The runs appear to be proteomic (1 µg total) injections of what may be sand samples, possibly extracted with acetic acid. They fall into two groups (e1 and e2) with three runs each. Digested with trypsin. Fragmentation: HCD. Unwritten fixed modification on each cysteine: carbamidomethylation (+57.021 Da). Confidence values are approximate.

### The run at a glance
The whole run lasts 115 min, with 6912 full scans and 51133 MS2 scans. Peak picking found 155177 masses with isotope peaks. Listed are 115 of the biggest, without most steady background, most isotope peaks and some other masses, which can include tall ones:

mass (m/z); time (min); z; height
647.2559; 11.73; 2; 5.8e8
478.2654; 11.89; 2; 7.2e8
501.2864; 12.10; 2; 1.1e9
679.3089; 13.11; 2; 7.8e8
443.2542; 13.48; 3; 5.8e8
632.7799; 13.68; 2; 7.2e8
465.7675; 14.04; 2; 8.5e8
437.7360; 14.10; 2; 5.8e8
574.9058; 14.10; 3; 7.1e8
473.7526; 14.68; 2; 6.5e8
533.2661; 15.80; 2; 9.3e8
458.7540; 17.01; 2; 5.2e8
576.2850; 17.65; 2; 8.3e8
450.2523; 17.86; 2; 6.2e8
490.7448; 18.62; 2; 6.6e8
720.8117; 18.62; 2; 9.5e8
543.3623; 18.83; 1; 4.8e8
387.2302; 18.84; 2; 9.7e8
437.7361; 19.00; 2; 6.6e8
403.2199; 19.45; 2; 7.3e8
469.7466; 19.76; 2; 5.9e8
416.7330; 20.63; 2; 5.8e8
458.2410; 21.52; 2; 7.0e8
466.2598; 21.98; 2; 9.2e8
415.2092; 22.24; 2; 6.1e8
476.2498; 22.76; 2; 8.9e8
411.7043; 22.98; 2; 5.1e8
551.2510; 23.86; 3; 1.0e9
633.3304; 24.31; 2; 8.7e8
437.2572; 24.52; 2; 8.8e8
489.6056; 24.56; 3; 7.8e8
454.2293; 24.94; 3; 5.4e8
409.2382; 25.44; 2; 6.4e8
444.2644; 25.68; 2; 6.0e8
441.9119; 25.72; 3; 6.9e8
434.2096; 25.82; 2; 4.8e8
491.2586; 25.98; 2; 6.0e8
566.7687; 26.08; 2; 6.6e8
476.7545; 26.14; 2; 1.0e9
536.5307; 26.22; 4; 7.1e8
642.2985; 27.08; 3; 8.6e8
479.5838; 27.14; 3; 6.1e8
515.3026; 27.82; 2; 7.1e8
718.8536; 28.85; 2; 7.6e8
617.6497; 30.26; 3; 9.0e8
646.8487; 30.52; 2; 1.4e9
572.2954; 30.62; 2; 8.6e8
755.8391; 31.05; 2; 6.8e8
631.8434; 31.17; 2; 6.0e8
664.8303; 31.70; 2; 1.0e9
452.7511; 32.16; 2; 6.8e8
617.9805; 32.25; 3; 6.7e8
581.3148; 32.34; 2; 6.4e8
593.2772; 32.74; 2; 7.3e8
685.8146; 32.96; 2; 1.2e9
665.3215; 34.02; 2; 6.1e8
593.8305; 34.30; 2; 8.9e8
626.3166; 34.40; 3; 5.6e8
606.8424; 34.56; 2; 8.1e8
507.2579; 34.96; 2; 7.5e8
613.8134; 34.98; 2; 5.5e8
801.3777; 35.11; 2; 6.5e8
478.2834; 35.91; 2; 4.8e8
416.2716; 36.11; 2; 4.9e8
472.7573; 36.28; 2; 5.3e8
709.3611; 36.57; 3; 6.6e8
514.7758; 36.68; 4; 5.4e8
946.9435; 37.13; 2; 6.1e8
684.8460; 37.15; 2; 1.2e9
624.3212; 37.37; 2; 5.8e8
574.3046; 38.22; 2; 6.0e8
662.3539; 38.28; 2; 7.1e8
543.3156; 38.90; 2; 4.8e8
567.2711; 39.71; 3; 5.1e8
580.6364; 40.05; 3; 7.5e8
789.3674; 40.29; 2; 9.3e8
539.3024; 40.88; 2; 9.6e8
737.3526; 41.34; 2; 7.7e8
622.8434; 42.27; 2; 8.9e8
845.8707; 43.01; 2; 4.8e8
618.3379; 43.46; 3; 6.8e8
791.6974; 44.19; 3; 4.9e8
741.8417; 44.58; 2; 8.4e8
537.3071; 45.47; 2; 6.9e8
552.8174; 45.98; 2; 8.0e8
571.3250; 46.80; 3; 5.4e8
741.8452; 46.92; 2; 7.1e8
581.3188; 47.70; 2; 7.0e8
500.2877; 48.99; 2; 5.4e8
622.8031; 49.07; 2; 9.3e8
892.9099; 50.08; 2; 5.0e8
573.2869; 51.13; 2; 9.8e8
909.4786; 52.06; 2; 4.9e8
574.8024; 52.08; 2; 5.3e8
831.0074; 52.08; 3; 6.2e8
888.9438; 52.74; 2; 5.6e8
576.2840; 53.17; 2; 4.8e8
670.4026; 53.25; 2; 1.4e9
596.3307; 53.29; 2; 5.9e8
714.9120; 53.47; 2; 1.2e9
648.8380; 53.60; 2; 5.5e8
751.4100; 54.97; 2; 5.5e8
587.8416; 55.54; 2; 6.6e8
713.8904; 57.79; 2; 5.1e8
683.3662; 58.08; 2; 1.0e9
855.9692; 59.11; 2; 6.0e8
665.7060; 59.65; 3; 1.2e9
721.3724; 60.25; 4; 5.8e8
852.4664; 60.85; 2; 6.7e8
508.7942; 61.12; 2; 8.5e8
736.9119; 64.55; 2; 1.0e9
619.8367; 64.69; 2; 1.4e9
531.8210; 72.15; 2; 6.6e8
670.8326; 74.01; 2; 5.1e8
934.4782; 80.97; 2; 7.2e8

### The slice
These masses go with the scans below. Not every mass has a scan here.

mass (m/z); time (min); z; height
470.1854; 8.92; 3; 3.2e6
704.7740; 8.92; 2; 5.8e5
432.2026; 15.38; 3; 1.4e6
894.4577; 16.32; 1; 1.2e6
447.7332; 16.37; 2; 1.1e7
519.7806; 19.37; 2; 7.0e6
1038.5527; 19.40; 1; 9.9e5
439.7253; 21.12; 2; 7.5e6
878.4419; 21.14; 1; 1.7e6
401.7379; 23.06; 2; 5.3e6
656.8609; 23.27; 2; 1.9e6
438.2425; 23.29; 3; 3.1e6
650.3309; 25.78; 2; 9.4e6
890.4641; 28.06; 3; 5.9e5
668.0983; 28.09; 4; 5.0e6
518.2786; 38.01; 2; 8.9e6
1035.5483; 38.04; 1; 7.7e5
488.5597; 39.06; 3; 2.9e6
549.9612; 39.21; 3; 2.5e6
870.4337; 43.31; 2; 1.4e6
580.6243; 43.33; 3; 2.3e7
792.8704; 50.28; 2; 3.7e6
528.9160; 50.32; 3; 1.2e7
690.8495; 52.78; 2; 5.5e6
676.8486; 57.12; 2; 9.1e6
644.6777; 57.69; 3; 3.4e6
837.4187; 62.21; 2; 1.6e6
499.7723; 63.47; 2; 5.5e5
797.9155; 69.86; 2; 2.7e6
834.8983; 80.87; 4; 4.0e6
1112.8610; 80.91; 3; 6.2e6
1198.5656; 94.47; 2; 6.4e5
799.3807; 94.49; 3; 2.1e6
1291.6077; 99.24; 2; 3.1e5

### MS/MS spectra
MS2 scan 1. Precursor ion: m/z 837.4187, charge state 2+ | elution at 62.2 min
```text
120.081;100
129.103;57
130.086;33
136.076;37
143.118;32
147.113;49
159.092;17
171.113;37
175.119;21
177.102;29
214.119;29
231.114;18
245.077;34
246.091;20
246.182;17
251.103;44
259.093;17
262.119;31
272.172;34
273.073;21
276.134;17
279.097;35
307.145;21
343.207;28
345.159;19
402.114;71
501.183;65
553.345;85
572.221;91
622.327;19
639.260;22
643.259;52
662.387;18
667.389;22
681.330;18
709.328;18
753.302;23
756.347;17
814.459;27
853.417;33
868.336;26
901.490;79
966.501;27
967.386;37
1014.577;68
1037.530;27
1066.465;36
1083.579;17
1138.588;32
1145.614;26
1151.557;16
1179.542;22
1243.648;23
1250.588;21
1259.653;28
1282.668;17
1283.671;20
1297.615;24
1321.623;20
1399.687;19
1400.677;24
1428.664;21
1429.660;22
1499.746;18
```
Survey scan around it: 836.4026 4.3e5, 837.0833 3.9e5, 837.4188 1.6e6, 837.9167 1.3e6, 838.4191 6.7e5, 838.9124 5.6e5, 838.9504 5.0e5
Peak labels:
147.113  y1
246.182  y2
1282.668  y10
279.097  b2
1297.615  b10
1428.664  b11
129.103  y1-H2O
130.086  y1-NH3
251.103  a2
1400.677  a11
120.081  Imm-F
136.076  Imm-Y
1283.671  y10 isotope
1429.660  b11 isotope
Rank 1: DYLNEVRPYFMVK, 0.90

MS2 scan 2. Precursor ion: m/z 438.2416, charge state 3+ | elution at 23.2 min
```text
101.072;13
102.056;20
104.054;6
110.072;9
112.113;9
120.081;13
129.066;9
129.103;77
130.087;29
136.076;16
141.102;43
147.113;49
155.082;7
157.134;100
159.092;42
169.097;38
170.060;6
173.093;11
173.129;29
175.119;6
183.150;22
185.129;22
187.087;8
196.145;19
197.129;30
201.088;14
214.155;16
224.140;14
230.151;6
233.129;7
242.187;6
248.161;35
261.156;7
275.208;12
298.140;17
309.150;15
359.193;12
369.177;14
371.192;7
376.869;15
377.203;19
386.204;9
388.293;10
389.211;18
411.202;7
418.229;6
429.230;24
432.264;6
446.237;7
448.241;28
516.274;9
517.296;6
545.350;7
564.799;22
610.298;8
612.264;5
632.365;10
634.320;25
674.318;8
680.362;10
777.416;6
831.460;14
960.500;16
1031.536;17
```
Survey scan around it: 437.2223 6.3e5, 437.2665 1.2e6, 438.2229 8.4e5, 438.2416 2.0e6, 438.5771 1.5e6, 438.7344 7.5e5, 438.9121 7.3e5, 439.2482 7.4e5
Peak labels:
147.113  y1
275.208  y2
388.293  y3
632.365  y5
831.460  y7
960.500  y8
1031.536  y9
516.274  y9²⁺
564.799  y10²⁺
376.869  y10³⁺
185.129  b2
129.103  y1-H2O
130.087  y1-NH3
157.134  a2
298.140  internal PAE
369.177  internal PAEA
612.264  internal PAEAQD
101.072  Imm-Q
102.056  Imm-E
377.203  y10³⁺ isotope
Rank 1: ALPAEAQDELKK, 0.99

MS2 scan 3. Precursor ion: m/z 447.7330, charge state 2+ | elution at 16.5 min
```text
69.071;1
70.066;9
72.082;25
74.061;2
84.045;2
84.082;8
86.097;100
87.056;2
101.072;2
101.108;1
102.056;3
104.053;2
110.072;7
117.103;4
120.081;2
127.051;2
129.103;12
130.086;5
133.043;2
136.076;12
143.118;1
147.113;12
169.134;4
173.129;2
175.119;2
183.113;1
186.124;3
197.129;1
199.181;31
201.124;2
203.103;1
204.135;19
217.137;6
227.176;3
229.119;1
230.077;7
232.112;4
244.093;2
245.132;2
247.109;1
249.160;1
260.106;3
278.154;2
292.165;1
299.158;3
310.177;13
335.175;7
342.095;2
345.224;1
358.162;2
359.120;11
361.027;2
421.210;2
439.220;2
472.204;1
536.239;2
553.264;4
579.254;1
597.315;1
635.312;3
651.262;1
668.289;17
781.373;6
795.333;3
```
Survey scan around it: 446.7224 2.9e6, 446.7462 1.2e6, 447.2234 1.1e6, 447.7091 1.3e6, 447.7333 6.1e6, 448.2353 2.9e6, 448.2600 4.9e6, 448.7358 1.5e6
Peak labels:
147.113  y1
310.177  y2
439.220  y3
553.264  y4
668.289  y5
781.373  y6
227.176  b2
129.103  y1-H2O
130.086  y1-NH3
292.165  y2-H2O
421.210  y3-H2O
536.239  y4-NH3
651.262  y5-NH3
199.181  a2
201.124  internal ID-CO
229.119  internal ID
230.077  internal DN
244.093  internal NE
359.120  internal DNE
472.204  internal IDNE
84.045  Imm-E-H2O
84.082  Imm-K-NH3
86.097  Imm-L/I
87.056  Imm-N
101.108  Imm-K
102.056  Imm-E
136.076  Imm-Y
Rank 1: LIDNEYK, 0.99

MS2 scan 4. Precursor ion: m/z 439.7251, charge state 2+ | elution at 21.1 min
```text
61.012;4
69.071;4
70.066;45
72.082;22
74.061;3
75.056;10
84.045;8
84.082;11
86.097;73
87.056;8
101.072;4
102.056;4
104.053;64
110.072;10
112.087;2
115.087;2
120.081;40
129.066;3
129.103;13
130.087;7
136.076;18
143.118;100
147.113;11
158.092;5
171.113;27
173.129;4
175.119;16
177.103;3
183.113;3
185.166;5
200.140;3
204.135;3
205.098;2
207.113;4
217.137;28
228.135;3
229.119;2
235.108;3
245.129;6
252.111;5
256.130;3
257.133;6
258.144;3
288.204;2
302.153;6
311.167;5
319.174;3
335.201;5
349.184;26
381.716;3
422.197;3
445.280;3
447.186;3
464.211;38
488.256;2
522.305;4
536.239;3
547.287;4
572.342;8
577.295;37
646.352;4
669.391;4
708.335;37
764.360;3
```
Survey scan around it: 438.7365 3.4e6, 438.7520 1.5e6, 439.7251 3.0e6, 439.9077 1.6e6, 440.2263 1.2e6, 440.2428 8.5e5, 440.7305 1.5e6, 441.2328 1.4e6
Peak labels:
175.119  y1
349.184  y3
464.211  y4
577.295  y5
708.335  y6
171.113  b2
302.153  b3
158.092  y1-NH3
447.186  y4-NH3
143.118  a2
229.119  internal ID
86.097  Imm-L/I
104.053  Imm-M
112.087  Imm-R-NH3
Rank 1: GIMIDSSR, 0.99

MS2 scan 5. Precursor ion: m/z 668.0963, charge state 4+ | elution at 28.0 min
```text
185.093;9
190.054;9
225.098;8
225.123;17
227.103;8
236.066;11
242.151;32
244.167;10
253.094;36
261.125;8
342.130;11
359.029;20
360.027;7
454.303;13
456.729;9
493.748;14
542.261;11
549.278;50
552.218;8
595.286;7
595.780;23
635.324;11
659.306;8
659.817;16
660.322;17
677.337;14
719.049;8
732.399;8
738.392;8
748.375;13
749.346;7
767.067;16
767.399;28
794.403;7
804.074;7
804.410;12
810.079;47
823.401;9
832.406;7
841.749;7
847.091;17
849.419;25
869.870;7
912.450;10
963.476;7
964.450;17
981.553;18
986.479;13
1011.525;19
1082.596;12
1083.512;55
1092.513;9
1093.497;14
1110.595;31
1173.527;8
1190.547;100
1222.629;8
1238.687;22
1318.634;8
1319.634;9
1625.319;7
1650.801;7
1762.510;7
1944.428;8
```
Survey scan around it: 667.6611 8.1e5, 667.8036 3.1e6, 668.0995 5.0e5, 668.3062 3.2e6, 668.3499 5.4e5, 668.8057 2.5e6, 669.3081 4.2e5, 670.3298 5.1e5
Peak labels:
549.278  y4
677.337  y5
748.375  y6
849.419  y7
964.450  y8
1093.497  y9
1190.547  y10
595.780  y10²⁺
1318.634  y11
659.817  y11²⁺
719.049  y19³⁺
767.067  y21³⁺
810.079  y22³⁺
242.151  b2
659.306  b7
912.450  b9
456.729  b9²⁺
794.403  b22³⁺
832.406  b23³⁺
660.322  y5-NH3
1173.527  y10-NH3
225.123  b2-NH3
227.103  internal PE
261.125  internal PY
342.130  internal PED
767.399  y21³⁺ isotope
1319.634  y11 isotope
Rank 1: IQESGGSRPQIVVKPEDTAQPYNR, 0.99

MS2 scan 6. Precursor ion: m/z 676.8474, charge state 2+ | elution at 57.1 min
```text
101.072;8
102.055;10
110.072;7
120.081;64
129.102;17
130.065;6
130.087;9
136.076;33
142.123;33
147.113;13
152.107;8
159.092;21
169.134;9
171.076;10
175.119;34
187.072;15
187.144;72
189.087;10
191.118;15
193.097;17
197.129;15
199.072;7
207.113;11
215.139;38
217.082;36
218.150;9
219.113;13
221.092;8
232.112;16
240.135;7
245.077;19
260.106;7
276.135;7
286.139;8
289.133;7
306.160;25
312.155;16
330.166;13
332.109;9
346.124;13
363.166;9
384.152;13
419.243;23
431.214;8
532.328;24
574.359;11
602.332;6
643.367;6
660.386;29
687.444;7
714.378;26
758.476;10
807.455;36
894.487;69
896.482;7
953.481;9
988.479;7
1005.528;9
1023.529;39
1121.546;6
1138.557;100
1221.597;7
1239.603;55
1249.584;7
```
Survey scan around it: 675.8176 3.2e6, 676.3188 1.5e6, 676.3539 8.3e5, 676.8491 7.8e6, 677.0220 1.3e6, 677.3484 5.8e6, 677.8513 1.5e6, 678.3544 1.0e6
Peak labels:
175.119  y1
306.160  y2
419.243  y3
532.328  y4
660.386  y5
807.455  y6
894.487  y7
1023.529  y8
1138.557  y9
1239.603  y10
215.139  b2
330.166  b3
289.133  y2-NH3
1005.528  y8-H2O
1221.597  y10-H2O
197.129  b2-H2O
312.155  b3-H2O
187.144  a2
189.087  internal TD-CO
199.072  internal TD-H2O
217.082  internal TD
245.077  internal DE
276.135  internal FQ
332.109  internal DES
346.124  internal TDE
363.166  internal SFQ
101.072  Imm-Q
102.055  Imm-E
120.081  Imm-F
Rank 1: ITDESFQLLMR, 0.99

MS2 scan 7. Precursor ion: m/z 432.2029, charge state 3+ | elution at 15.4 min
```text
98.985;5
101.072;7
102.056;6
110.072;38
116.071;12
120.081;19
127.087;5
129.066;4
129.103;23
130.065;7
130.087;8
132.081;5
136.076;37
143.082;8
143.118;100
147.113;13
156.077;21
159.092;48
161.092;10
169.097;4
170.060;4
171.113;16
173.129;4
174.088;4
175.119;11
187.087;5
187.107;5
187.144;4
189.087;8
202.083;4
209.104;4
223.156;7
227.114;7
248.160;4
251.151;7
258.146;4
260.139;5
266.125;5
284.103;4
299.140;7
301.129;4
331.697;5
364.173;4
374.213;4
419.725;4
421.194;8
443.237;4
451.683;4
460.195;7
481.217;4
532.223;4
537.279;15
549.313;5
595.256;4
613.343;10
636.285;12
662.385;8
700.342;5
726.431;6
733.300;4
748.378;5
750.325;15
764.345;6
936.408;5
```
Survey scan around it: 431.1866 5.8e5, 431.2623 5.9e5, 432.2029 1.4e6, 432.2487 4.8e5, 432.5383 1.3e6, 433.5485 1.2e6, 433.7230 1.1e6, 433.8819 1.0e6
Peak labels:
156.077  y1
227.114  y2
364.173  y3
421.194  y4
636.285  y6
750.325  y7
936.408  y8
171.113  b2
258.146  b3
209.104  y2-H2O
532.223  y5-NH3
733.300  y7-NH3
460.195  y8-NH3²⁺
143.118  a2
161.092  internal ST-CO
174.088  internal NS-CO
189.087  internal ST
202.083  internal NS
266.125  internal GHA
301.129  internal WN
101.072  Imm-Q
110.072  Imm-H
159.092  Imm-W
Rank 1: GISTWNSQGHAH, 0.99

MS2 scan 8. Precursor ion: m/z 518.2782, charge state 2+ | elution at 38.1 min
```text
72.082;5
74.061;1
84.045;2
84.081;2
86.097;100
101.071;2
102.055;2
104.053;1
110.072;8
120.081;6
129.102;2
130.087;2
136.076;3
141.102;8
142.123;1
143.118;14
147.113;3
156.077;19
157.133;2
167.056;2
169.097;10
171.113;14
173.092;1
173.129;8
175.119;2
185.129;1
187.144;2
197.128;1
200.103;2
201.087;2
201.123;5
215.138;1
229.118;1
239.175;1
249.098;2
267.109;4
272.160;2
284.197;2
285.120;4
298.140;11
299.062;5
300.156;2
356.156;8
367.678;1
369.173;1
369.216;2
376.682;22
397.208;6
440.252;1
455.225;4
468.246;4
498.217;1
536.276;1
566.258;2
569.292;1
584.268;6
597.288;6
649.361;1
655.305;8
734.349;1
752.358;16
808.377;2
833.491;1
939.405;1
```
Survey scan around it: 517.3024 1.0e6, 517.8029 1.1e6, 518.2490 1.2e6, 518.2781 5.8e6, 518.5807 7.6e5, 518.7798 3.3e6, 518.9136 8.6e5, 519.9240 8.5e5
Peak labels:
156.077  y1
285.120  y2
356.156  y3
455.225  y4
584.268  y5
655.305  y6
752.358  y7
376.682  y7²⁺
171.113  b2
284.197  b3
267.109  y2-H2O
566.258  y5-H2O
734.349  y7-H2O
367.678  y7-H2O²⁺
143.118  a2
141.102  internal PA-CO
169.097  internal PA
173.092  internal AE-CO
201.087  internal AE
201.123  internal EV-CO
229.118  internal EV
298.140  internal PAE
300.156  internal AEV
397.208  internal PAEV
468.246  internal PAEVA
597.288  internal PAEVAE
72.082  Imm-V
84.045  Imm-E-H2O
86.097  Imm-L/I
102.055  Imm-E
110.072  Imm-H
Rank 1: GLIPAEVAEH, 0.99

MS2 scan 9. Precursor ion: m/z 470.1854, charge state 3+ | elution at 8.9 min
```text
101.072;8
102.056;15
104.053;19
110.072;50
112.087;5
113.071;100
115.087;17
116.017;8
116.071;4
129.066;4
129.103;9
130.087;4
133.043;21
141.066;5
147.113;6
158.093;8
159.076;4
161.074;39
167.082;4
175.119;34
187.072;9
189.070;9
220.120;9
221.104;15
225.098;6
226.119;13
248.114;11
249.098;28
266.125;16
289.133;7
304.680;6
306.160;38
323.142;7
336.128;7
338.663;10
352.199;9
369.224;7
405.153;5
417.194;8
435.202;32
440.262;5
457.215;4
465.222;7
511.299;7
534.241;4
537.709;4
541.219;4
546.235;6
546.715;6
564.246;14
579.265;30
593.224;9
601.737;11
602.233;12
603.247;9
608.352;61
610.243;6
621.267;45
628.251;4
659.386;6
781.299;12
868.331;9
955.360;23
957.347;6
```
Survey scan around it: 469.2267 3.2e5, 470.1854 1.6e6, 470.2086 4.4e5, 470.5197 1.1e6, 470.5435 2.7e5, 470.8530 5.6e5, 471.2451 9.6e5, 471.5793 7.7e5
Peak labels:
175.119  y1
306.160  y2
435.202  y3
564.246  y4
621.267  y5
781.299  y6
868.331  y7
955.360  y8
546.715  y9²⁺
189.070  b2
541.219  b5
628.251  b6
158.093  y1-NH3
417.194  y3-H2O
546.235  y4-H2O
537.709  y9-H2O²⁺
601.737  y10-H2O²⁺
602.233  y10-NH3²⁺
610.243  b6-H2O
161.074  a2
289.133  a3
159.076  internal GE-CO
187.072  internal GE
225.098  internal HS
266.125  internal QH
101.072  Imm-Q
102.056  Imm-E
104.053  Imm-M
110.072  Imm-H
112.087  Imm-R-NH3
133.043  Imm-C(cam)
Rank 1: GMQHSSCGEEMR, 0.99

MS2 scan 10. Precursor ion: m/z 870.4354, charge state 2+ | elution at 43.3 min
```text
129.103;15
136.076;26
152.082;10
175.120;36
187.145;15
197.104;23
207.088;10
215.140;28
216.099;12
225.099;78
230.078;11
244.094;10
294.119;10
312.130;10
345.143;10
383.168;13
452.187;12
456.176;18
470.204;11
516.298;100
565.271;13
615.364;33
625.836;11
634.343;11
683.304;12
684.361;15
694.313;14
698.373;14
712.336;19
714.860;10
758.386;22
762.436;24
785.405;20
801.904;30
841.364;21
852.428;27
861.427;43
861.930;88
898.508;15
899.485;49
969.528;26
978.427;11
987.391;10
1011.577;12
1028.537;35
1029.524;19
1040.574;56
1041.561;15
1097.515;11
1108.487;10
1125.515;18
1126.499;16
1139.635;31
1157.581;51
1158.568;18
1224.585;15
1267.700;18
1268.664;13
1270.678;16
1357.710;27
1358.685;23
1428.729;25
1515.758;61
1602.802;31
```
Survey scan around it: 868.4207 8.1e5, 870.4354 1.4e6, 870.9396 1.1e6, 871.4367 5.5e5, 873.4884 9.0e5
Peak labels:
175.120  y1
516.298  y4
615.364  y5
762.436  y6
899.485  y7
1028.537  y8
1157.581  y9
1270.678  y10
1357.710  y11
1428.729  y12
714.860  y12²⁺
1515.758  y13
758.386  y13²⁺
1602.802  y14
801.904  y14²⁺
225.099  b2
312.130  b3
383.168  b4
470.204  b5
712.336  b7
841.364  b8
978.427  b9
1125.515  b10
1224.585  b11
207.088  b2-H2O
294.119  b3-H2O
452.187  b5-H2O
565.271  b6-H2O
694.313  b7-H2O
197.104  a2
861.427  p-H2O²⁺
861.930  p-NH3²⁺
Rank 1: HSSASLEEHFVPMLR, 0.99

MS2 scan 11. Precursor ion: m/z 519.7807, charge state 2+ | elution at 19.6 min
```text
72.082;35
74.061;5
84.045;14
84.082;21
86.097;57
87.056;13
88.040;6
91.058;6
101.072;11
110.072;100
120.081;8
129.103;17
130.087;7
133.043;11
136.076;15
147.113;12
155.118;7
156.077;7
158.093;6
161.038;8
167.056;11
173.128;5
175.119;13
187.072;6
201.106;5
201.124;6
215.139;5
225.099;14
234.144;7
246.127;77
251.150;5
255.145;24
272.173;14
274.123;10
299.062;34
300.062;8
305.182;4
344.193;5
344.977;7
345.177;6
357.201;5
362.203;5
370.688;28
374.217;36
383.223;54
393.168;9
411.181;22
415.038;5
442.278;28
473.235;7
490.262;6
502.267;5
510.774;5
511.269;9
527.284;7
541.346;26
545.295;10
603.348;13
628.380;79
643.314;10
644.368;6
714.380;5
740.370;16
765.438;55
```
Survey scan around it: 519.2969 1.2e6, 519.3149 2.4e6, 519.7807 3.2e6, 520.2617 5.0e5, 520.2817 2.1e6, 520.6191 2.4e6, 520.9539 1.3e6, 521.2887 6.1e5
Peak labels:
175.119  y1
272.173  y2
442.278  y4
541.346  y5
628.380  y6
765.438  y7
383.223  y7²⁺
274.123  b2
411.181  b3
158.093  y1-NH3
255.145  y2-NH3
374.217  y7-H2O²⁺
393.168  b3-H2O
133.043  a1
246.127  a2
510.774  p-H2O²⁺
511.269  p-NH3²⁺
225.099  internal HS
251.150  internal IH
72.082  Imm-V
86.097  Imm-L/I
110.072  Imm-H
Rank 1: CIHSVGLPR, 0.99

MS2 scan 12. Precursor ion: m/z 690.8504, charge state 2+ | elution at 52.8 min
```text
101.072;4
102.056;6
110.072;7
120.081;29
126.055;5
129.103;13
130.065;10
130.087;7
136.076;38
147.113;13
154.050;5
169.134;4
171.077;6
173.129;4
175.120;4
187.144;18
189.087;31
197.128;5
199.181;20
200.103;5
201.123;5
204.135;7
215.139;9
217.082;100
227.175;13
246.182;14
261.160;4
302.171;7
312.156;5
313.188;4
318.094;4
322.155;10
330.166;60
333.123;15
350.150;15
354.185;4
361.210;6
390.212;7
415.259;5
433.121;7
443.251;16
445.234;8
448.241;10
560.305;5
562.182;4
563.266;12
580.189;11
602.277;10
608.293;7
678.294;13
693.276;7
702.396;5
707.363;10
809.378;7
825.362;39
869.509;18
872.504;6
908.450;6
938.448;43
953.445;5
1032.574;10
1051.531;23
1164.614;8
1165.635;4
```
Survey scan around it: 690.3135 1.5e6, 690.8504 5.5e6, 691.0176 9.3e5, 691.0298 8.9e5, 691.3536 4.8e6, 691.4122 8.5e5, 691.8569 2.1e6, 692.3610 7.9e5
Peak labels:
147.113  y1
246.182  y2
361.210  y3
448.241  y4
563.266  y5
678.294  y6
825.362  y7
938.448  y8
1051.531  y9
1164.614  y10
217.082  b2
330.166  b3
443.251  b4
129.103  y1-H2O
130.087  y1-NH3
312.156  b3-H2O
189.087  a2
302.171  a3
415.259  a4
199.181  internal II-CO
227.175  internal II
261.160  internal IF
318.094  internal DDS
433.121  internal DDSD
102.056  Imm-E
120.081  Imm-F
Rank 1: SEIIIFDDSDVK, 0.99

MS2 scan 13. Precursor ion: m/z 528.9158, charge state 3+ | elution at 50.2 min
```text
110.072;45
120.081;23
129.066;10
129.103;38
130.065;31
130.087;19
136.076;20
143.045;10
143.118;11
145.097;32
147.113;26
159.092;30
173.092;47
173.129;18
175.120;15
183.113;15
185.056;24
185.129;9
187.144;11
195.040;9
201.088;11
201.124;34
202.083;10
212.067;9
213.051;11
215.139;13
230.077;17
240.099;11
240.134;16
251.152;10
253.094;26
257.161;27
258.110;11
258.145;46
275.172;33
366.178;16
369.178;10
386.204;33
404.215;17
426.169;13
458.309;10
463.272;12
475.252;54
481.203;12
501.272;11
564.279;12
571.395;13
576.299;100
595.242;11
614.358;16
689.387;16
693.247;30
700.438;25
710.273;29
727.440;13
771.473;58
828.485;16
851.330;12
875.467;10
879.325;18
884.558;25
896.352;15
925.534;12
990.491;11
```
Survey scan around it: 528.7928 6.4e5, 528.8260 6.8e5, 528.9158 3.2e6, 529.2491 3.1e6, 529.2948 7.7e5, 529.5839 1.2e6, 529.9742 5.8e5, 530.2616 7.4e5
Peak labels:
147.113  y1
275.172  y2
404.215  y3
475.252  y4
576.299  y5
689.387  y6
875.467  y7
990.491  y8
564.279  y9²⁺
230.077  b2
595.242  b5
710.273  b6
896.352  b7
129.103  y1-H2O
130.087  y1-NH3
257.161  y2-H2O
258.145  y2-NH3
386.204  y3-H2O
212.067  b2-H2O
213.051  b2-NH3
693.247  b6-NH3
879.325  b7-NH3
202.083  a2
145.097  internal TA-CO
173.092  internal TA
187.144  internal LT-CO
201.088  internal AE
215.139  internal LT
240.099  internal EQ-H2O
251.152  internal LH
253.094  internal HD
258.110  internal EQ
366.178  internal DLH
481.203  internal DLHD
110.072  Imm-H
159.092  Imm-W
Rank 1: DNDLHDWLTAEQK, 0.99

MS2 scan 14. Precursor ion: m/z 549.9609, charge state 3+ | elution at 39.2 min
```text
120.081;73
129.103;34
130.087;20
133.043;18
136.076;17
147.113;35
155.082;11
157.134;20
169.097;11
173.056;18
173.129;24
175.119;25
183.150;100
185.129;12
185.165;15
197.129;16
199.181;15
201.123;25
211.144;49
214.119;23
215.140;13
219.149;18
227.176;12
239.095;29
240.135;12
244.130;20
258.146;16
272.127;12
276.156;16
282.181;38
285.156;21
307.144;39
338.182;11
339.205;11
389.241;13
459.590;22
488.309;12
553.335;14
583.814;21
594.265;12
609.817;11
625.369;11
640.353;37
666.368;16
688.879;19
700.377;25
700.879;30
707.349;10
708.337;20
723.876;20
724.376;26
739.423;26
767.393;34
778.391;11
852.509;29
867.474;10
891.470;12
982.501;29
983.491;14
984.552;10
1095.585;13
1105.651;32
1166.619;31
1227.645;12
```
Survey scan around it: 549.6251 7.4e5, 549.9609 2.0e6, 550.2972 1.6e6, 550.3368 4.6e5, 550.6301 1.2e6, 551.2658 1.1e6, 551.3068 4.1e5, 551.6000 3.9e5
Peak labels:
147.113  y1
276.156  y2
389.241  y3
488.309  y4
625.369  y5
867.474  y7
982.501  y8
1095.585  y9
1166.619  y10
583.814  y10²⁺
640.353  y11²⁺
688.879  y12²⁺
459.590  y12³⁺
173.056  b2
272.127  b3
129.103  y1-H2O
130.087  y1-NH3
258.146  y2-H2O
244.130  a3
282.181  internal PIA
Rank 1: DGVPIAIDNQHVIEK, 0.99

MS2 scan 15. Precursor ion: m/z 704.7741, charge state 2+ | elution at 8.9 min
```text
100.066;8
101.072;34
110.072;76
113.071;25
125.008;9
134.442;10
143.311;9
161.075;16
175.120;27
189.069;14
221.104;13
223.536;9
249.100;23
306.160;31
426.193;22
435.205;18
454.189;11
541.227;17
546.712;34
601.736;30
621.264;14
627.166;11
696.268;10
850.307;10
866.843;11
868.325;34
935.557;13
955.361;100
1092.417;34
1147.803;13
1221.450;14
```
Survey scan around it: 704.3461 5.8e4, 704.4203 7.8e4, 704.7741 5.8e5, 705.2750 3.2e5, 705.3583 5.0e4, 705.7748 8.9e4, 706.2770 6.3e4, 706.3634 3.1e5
Same neutral mass as scan 9, at another charge and at about the same time. Recurring here: scan 9's b5, y1, y2, y3, y5, y7, y8 and y9²⁺.
Peak labels:
175.120  y1
306.160  y2
435.205  y3
621.264  y5
868.325  y7
955.361  y8
1092.417  y9
546.712  y9²⁺
189.069  b2
454.189  b4
541.227  b5
850.307  y7-H2O
601.736  y10-H2O²⁺
161.075  a2
426.193  a4
696.268  p-NH3²⁺
101.072  Imm-Q
110.072  Imm-H
Rank 1: GMQHSSCGEEMR, 0.99

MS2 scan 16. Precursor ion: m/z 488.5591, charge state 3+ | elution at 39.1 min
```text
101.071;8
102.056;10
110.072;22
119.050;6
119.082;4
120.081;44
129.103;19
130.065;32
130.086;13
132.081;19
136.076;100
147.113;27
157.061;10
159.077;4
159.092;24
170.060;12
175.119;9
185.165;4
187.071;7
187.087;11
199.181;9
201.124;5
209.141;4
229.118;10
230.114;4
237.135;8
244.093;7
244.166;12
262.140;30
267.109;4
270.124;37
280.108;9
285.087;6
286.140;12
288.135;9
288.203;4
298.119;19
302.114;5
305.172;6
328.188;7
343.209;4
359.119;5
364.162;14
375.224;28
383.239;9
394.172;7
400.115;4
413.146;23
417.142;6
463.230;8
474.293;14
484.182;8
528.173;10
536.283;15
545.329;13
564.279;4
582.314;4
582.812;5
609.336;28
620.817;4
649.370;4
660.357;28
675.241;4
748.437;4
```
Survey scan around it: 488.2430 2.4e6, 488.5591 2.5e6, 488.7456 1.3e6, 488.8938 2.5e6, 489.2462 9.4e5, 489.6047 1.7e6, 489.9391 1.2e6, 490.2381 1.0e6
Peak labels:
147.113  y1
383.239  y3
609.336  y5
305.172  y5²⁺
302.114  b2
417.142  b3
129.103  y1-H2O
130.086  y1-NH3
528.173  b4-NH3
675.241  b5-NH3
359.119  internal DDQ
364.162  internal PEH
463.230  internal PEHV
101.071  Imm-Q
102.056  Imm-E
110.072  Imm-H
120.081  Imm-F
136.076  Imm-Y
159.092  Imm-W
Rank 1: WDDQFYPEHVK, 0.99

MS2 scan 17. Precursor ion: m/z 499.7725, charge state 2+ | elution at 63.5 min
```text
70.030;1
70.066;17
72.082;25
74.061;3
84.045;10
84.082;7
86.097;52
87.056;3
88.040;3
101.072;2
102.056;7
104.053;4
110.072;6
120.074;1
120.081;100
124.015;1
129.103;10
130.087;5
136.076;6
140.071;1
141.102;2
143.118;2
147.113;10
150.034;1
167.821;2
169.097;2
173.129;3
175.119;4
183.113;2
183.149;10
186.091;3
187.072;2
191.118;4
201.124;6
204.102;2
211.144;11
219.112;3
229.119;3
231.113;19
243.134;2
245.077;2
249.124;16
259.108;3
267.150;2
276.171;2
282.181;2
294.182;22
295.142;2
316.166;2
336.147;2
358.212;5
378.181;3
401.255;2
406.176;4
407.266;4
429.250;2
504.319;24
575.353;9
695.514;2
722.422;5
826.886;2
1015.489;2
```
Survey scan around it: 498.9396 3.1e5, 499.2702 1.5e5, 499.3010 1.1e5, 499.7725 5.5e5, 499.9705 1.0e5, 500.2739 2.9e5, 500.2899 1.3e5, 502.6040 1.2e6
Peak labels:
147.113  y1
294.182  y2
407.266  y3
504.319  y4
575.353  y5
722.422  y6
129.103  y1-H2O
130.087  y1-NH3
276.171  y2-H2O
259.108  b2-H2O
406.176  b3-H2O
102.056  a1
249.124  a2
141.102  internal AP-CO
169.097  internal AP
183.149  internal PL-CO
191.118  internal FA-CO
211.144  internal PL
219.112  internal FA
267.150  internal FF-CO
282.181  internal APL
295.142  internal FF
316.166  internal FAP
358.212  internal PLF
429.250  internal FAPL
70.066  Imm-P
84.045  Imm-E-H2O
84.082  Imm-K-NH3
86.097  Imm-L/I
120.081  Imm-F
Rank 1: EFFAPLFK, 0.99

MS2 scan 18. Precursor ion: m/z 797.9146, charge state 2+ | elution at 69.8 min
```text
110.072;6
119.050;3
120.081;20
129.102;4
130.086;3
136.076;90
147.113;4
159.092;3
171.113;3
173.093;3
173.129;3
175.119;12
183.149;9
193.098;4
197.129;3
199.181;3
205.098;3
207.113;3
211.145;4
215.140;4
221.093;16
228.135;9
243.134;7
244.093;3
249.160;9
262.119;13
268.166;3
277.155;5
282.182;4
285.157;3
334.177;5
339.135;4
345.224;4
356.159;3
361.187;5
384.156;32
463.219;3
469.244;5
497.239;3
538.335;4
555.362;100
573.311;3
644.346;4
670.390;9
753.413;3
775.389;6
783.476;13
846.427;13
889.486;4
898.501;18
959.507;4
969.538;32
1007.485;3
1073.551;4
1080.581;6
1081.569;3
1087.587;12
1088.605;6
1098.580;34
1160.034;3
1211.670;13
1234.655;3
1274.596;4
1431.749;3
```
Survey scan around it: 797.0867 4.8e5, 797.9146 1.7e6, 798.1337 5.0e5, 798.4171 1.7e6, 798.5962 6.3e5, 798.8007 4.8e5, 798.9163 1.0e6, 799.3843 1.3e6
Peak labels:
175.119  y1
345.224  y3
555.362  y5
670.390  y6
783.476  y7
898.501  y8
969.538  y9
1098.580  y10
1211.670  y11
1431.749  y13
221.093  b2
384.156  b3
497.239  b4
538.335  y5-NH3
193.098  a2
356.159  a3
469.244  a4
171.113  internal LG
183.149  internal PL-CO
211.145  internal PL
215.140  internal LE-CO
243.134  internal LE
249.160  internal YL-CO
268.166  internal PLG
277.155  internal YL
334.177  internal GYL
463.219  internal GYLE
136.076  Imm-Y
Rank 1: YGYLEADLDPLGLR, 0.99
Likely co-fragmented peptide: DGFGFNIAMAGLNGGR (2+), giving y6 573.311, y7 644.346, y8 775.389, y9 846.427, y10 959.507, y11 1073.551

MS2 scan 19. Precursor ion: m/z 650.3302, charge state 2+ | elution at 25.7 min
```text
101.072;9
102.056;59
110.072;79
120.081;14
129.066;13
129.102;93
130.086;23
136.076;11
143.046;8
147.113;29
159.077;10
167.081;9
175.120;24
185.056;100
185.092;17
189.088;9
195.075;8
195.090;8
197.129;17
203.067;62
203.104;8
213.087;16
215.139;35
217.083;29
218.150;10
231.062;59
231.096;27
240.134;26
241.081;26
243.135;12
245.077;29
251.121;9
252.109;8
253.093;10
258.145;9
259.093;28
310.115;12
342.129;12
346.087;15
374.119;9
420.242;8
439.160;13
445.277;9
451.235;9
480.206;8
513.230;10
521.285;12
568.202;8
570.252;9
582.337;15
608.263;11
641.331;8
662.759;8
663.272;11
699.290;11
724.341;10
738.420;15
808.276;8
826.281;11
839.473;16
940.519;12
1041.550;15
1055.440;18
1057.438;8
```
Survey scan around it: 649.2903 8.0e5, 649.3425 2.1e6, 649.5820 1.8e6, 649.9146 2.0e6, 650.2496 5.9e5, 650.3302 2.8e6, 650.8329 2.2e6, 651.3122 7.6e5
Peak labels:
147.113  y1
218.150  y2
445.277  y4
582.337  y5
738.420  y7
839.473  y8
420.242  y8²⁺
940.519  y9
1041.550  y10
521.285  y10²⁺
259.093  b2
129.102  y1-H2O
130.086  y1-NH3
241.081  b2-H2O
342.129  b3-H2O
102.056  a1
231.096  a2
641.331  p-H2O²⁺
240.134  internal TGV-H2O
258.145  internal TGV
110.072  Imm-H
Rank 1: EETTTGVHNLAK, 0.99

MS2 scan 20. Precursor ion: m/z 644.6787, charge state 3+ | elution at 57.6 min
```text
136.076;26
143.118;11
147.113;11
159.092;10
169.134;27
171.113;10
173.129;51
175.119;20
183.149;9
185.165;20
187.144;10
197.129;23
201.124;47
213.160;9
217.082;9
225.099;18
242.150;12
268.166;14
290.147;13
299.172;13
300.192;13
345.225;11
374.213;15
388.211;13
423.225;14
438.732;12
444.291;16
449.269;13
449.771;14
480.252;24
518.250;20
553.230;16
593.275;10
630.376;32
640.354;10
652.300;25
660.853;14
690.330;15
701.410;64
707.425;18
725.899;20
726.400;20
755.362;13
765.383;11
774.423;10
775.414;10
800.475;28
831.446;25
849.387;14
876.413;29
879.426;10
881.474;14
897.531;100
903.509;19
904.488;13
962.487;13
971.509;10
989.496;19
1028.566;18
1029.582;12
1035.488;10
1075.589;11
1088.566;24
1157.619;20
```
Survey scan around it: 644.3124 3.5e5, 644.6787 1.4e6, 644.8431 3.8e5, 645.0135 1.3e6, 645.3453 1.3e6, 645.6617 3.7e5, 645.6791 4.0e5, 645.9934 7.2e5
Peak labels:
175.119  y1
345.225  y3
444.291  y4
630.376  y5
701.410  y6
800.475  y7
897.531  y8
449.269  y8²⁺
1028.566  y9
1157.619  y10
725.899  y13²⁺
225.099  b2
290.147  b5²⁺
775.414  b7
388.211  b7²⁺
1035.488  b9
518.250  b9²⁺
268.166  internal PVA
423.225  internal PPVE
159.092  Imm-W
449.771  y8²⁺ isotope
726.400  y13²⁺ isotope
Rank 1: HSEKPPVEMPVAWVLGR, 0.99

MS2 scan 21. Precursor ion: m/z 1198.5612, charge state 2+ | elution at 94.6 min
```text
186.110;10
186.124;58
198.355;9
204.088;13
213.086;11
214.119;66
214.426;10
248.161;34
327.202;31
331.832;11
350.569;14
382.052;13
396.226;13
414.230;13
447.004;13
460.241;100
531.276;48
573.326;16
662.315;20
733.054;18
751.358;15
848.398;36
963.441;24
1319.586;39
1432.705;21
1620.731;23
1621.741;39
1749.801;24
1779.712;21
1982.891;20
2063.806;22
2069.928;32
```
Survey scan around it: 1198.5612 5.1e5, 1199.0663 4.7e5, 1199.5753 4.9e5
Peak labels:
248.161  y2
460.241  y4
531.276  y5
662.315  y6
848.398  y7
963.441  y8
1319.586  y11
1620.731  y14
1982.891  y17
2069.928  y18
214.119  b2
327.202  b3
414.230  b4
396.226  b4-H2O
186.124  a2
213.086  internal PD
1621.741  y14 isotope
Rank 1: NVISSFQGMIDQLDWMAPDTK, 0.90

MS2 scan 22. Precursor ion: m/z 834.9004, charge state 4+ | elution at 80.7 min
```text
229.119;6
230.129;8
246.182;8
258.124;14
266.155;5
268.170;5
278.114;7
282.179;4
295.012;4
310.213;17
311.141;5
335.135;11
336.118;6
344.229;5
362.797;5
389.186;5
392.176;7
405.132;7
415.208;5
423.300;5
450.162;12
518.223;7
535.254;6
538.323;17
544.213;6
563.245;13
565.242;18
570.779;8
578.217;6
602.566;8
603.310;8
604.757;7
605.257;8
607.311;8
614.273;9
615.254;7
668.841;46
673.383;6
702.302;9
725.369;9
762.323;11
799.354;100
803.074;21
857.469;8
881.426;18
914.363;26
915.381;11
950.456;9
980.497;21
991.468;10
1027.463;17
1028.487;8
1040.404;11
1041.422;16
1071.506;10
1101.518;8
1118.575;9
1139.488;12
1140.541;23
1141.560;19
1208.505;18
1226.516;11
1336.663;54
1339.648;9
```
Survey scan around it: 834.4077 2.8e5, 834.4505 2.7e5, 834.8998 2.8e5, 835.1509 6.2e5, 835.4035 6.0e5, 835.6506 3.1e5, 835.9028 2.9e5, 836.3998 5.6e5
Peak labels:
565.242  y6
702.302  y7
799.354  y8
1027.463  y10
1140.541  y11
570.779  y11²⁺
1336.663  y13
668.841  y13²⁺
258.124  b2
615.254  b6
762.323  b7
1040.404  b9
1139.488  b10
1226.516  b11
1208.505  b11-H2O
230.129  a2
229.119  internal ID
278.114  internal YN
310.213  internal LPV
311.141  internal FY
335.135  internal GYN
336.118  internal DGY
423.300  internal LPVL
450.162  internal DGYN
538.323  internal PVLID
Rank 1: AWGGQDFYDVSLVDGYNLPVLIDPHGGSGCK, 0.90

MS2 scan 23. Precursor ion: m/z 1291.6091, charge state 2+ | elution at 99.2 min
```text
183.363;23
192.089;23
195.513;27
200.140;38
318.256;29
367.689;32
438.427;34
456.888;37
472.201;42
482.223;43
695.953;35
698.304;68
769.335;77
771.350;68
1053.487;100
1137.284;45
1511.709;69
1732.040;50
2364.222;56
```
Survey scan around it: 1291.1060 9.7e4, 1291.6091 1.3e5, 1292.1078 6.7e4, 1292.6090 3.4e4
Peak labels:
482.223  y4
698.304  y6
769.335  y7
1053.487  y10
1511.709  y14
472.201  b4
771.350  b7
200.140  a2
Rank 1: NIEDVEAWLSELEGQVASEDYGK as its M+1 isotope, 0.90

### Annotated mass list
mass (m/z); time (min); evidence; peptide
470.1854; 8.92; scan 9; GMQHSSCGEEMR
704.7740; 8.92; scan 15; GMQHSSCGEEMR
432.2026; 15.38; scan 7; GISTWNSQGHAH
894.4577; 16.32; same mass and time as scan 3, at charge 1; LIDNEYK
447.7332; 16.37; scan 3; LIDNEYK
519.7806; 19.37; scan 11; CIHSVGLPR
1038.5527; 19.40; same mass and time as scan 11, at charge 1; CIHSVGLPR
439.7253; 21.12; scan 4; GIMIDSSR
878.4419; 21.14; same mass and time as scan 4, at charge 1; GIMIDSSR
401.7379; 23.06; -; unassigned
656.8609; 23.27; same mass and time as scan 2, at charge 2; ALPAEAQDELKK
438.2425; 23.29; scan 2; ALPAEAQDELKK
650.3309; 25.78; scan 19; EETTTGVHNLAK
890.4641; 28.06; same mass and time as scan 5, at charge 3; IQESGGSRPQIVVKPEDTAQPYNR
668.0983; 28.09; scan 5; IQESGGSRPQIVVKPEDTAQPYNR
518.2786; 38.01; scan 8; GLIPAEVAEH
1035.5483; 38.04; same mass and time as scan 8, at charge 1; GLIPAEVAEH
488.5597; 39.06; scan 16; WDDQFYPEHVK
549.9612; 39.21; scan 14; DGVPIAIDNQHVIEK
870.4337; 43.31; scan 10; HSSASLEEHFVPMLR
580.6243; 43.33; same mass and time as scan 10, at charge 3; HSSASLEEHFVPMLR
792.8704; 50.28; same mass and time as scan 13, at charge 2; DNDLHDWLTAEQK
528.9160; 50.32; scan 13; DNDLHDWLTAEQK
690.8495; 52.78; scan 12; SEIIIFDDSDVK
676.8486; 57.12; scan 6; ITDESFQLLMR
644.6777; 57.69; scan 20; HSEKPPVEMPVAWVLGR
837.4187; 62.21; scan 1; DYLNEVRPYFMVK
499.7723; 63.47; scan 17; EFFAPLFK
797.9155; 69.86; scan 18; YGYLEADLDPLGLR
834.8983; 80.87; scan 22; AWGGQDFYDVSLVDGYNLPVLIDPHGGSGCK
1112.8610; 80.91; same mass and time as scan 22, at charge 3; AWGGQDFYDVSLVDGYNLPVLIDPHGGSGCK
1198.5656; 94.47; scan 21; NVISSFQGMIDQLDWMAPDTK
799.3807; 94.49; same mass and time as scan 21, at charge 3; NVISSFQGMIDQLDWMAPDTK
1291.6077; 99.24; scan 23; NIEDVEAWLSELEGQVASEDYGK as its M+1 isotope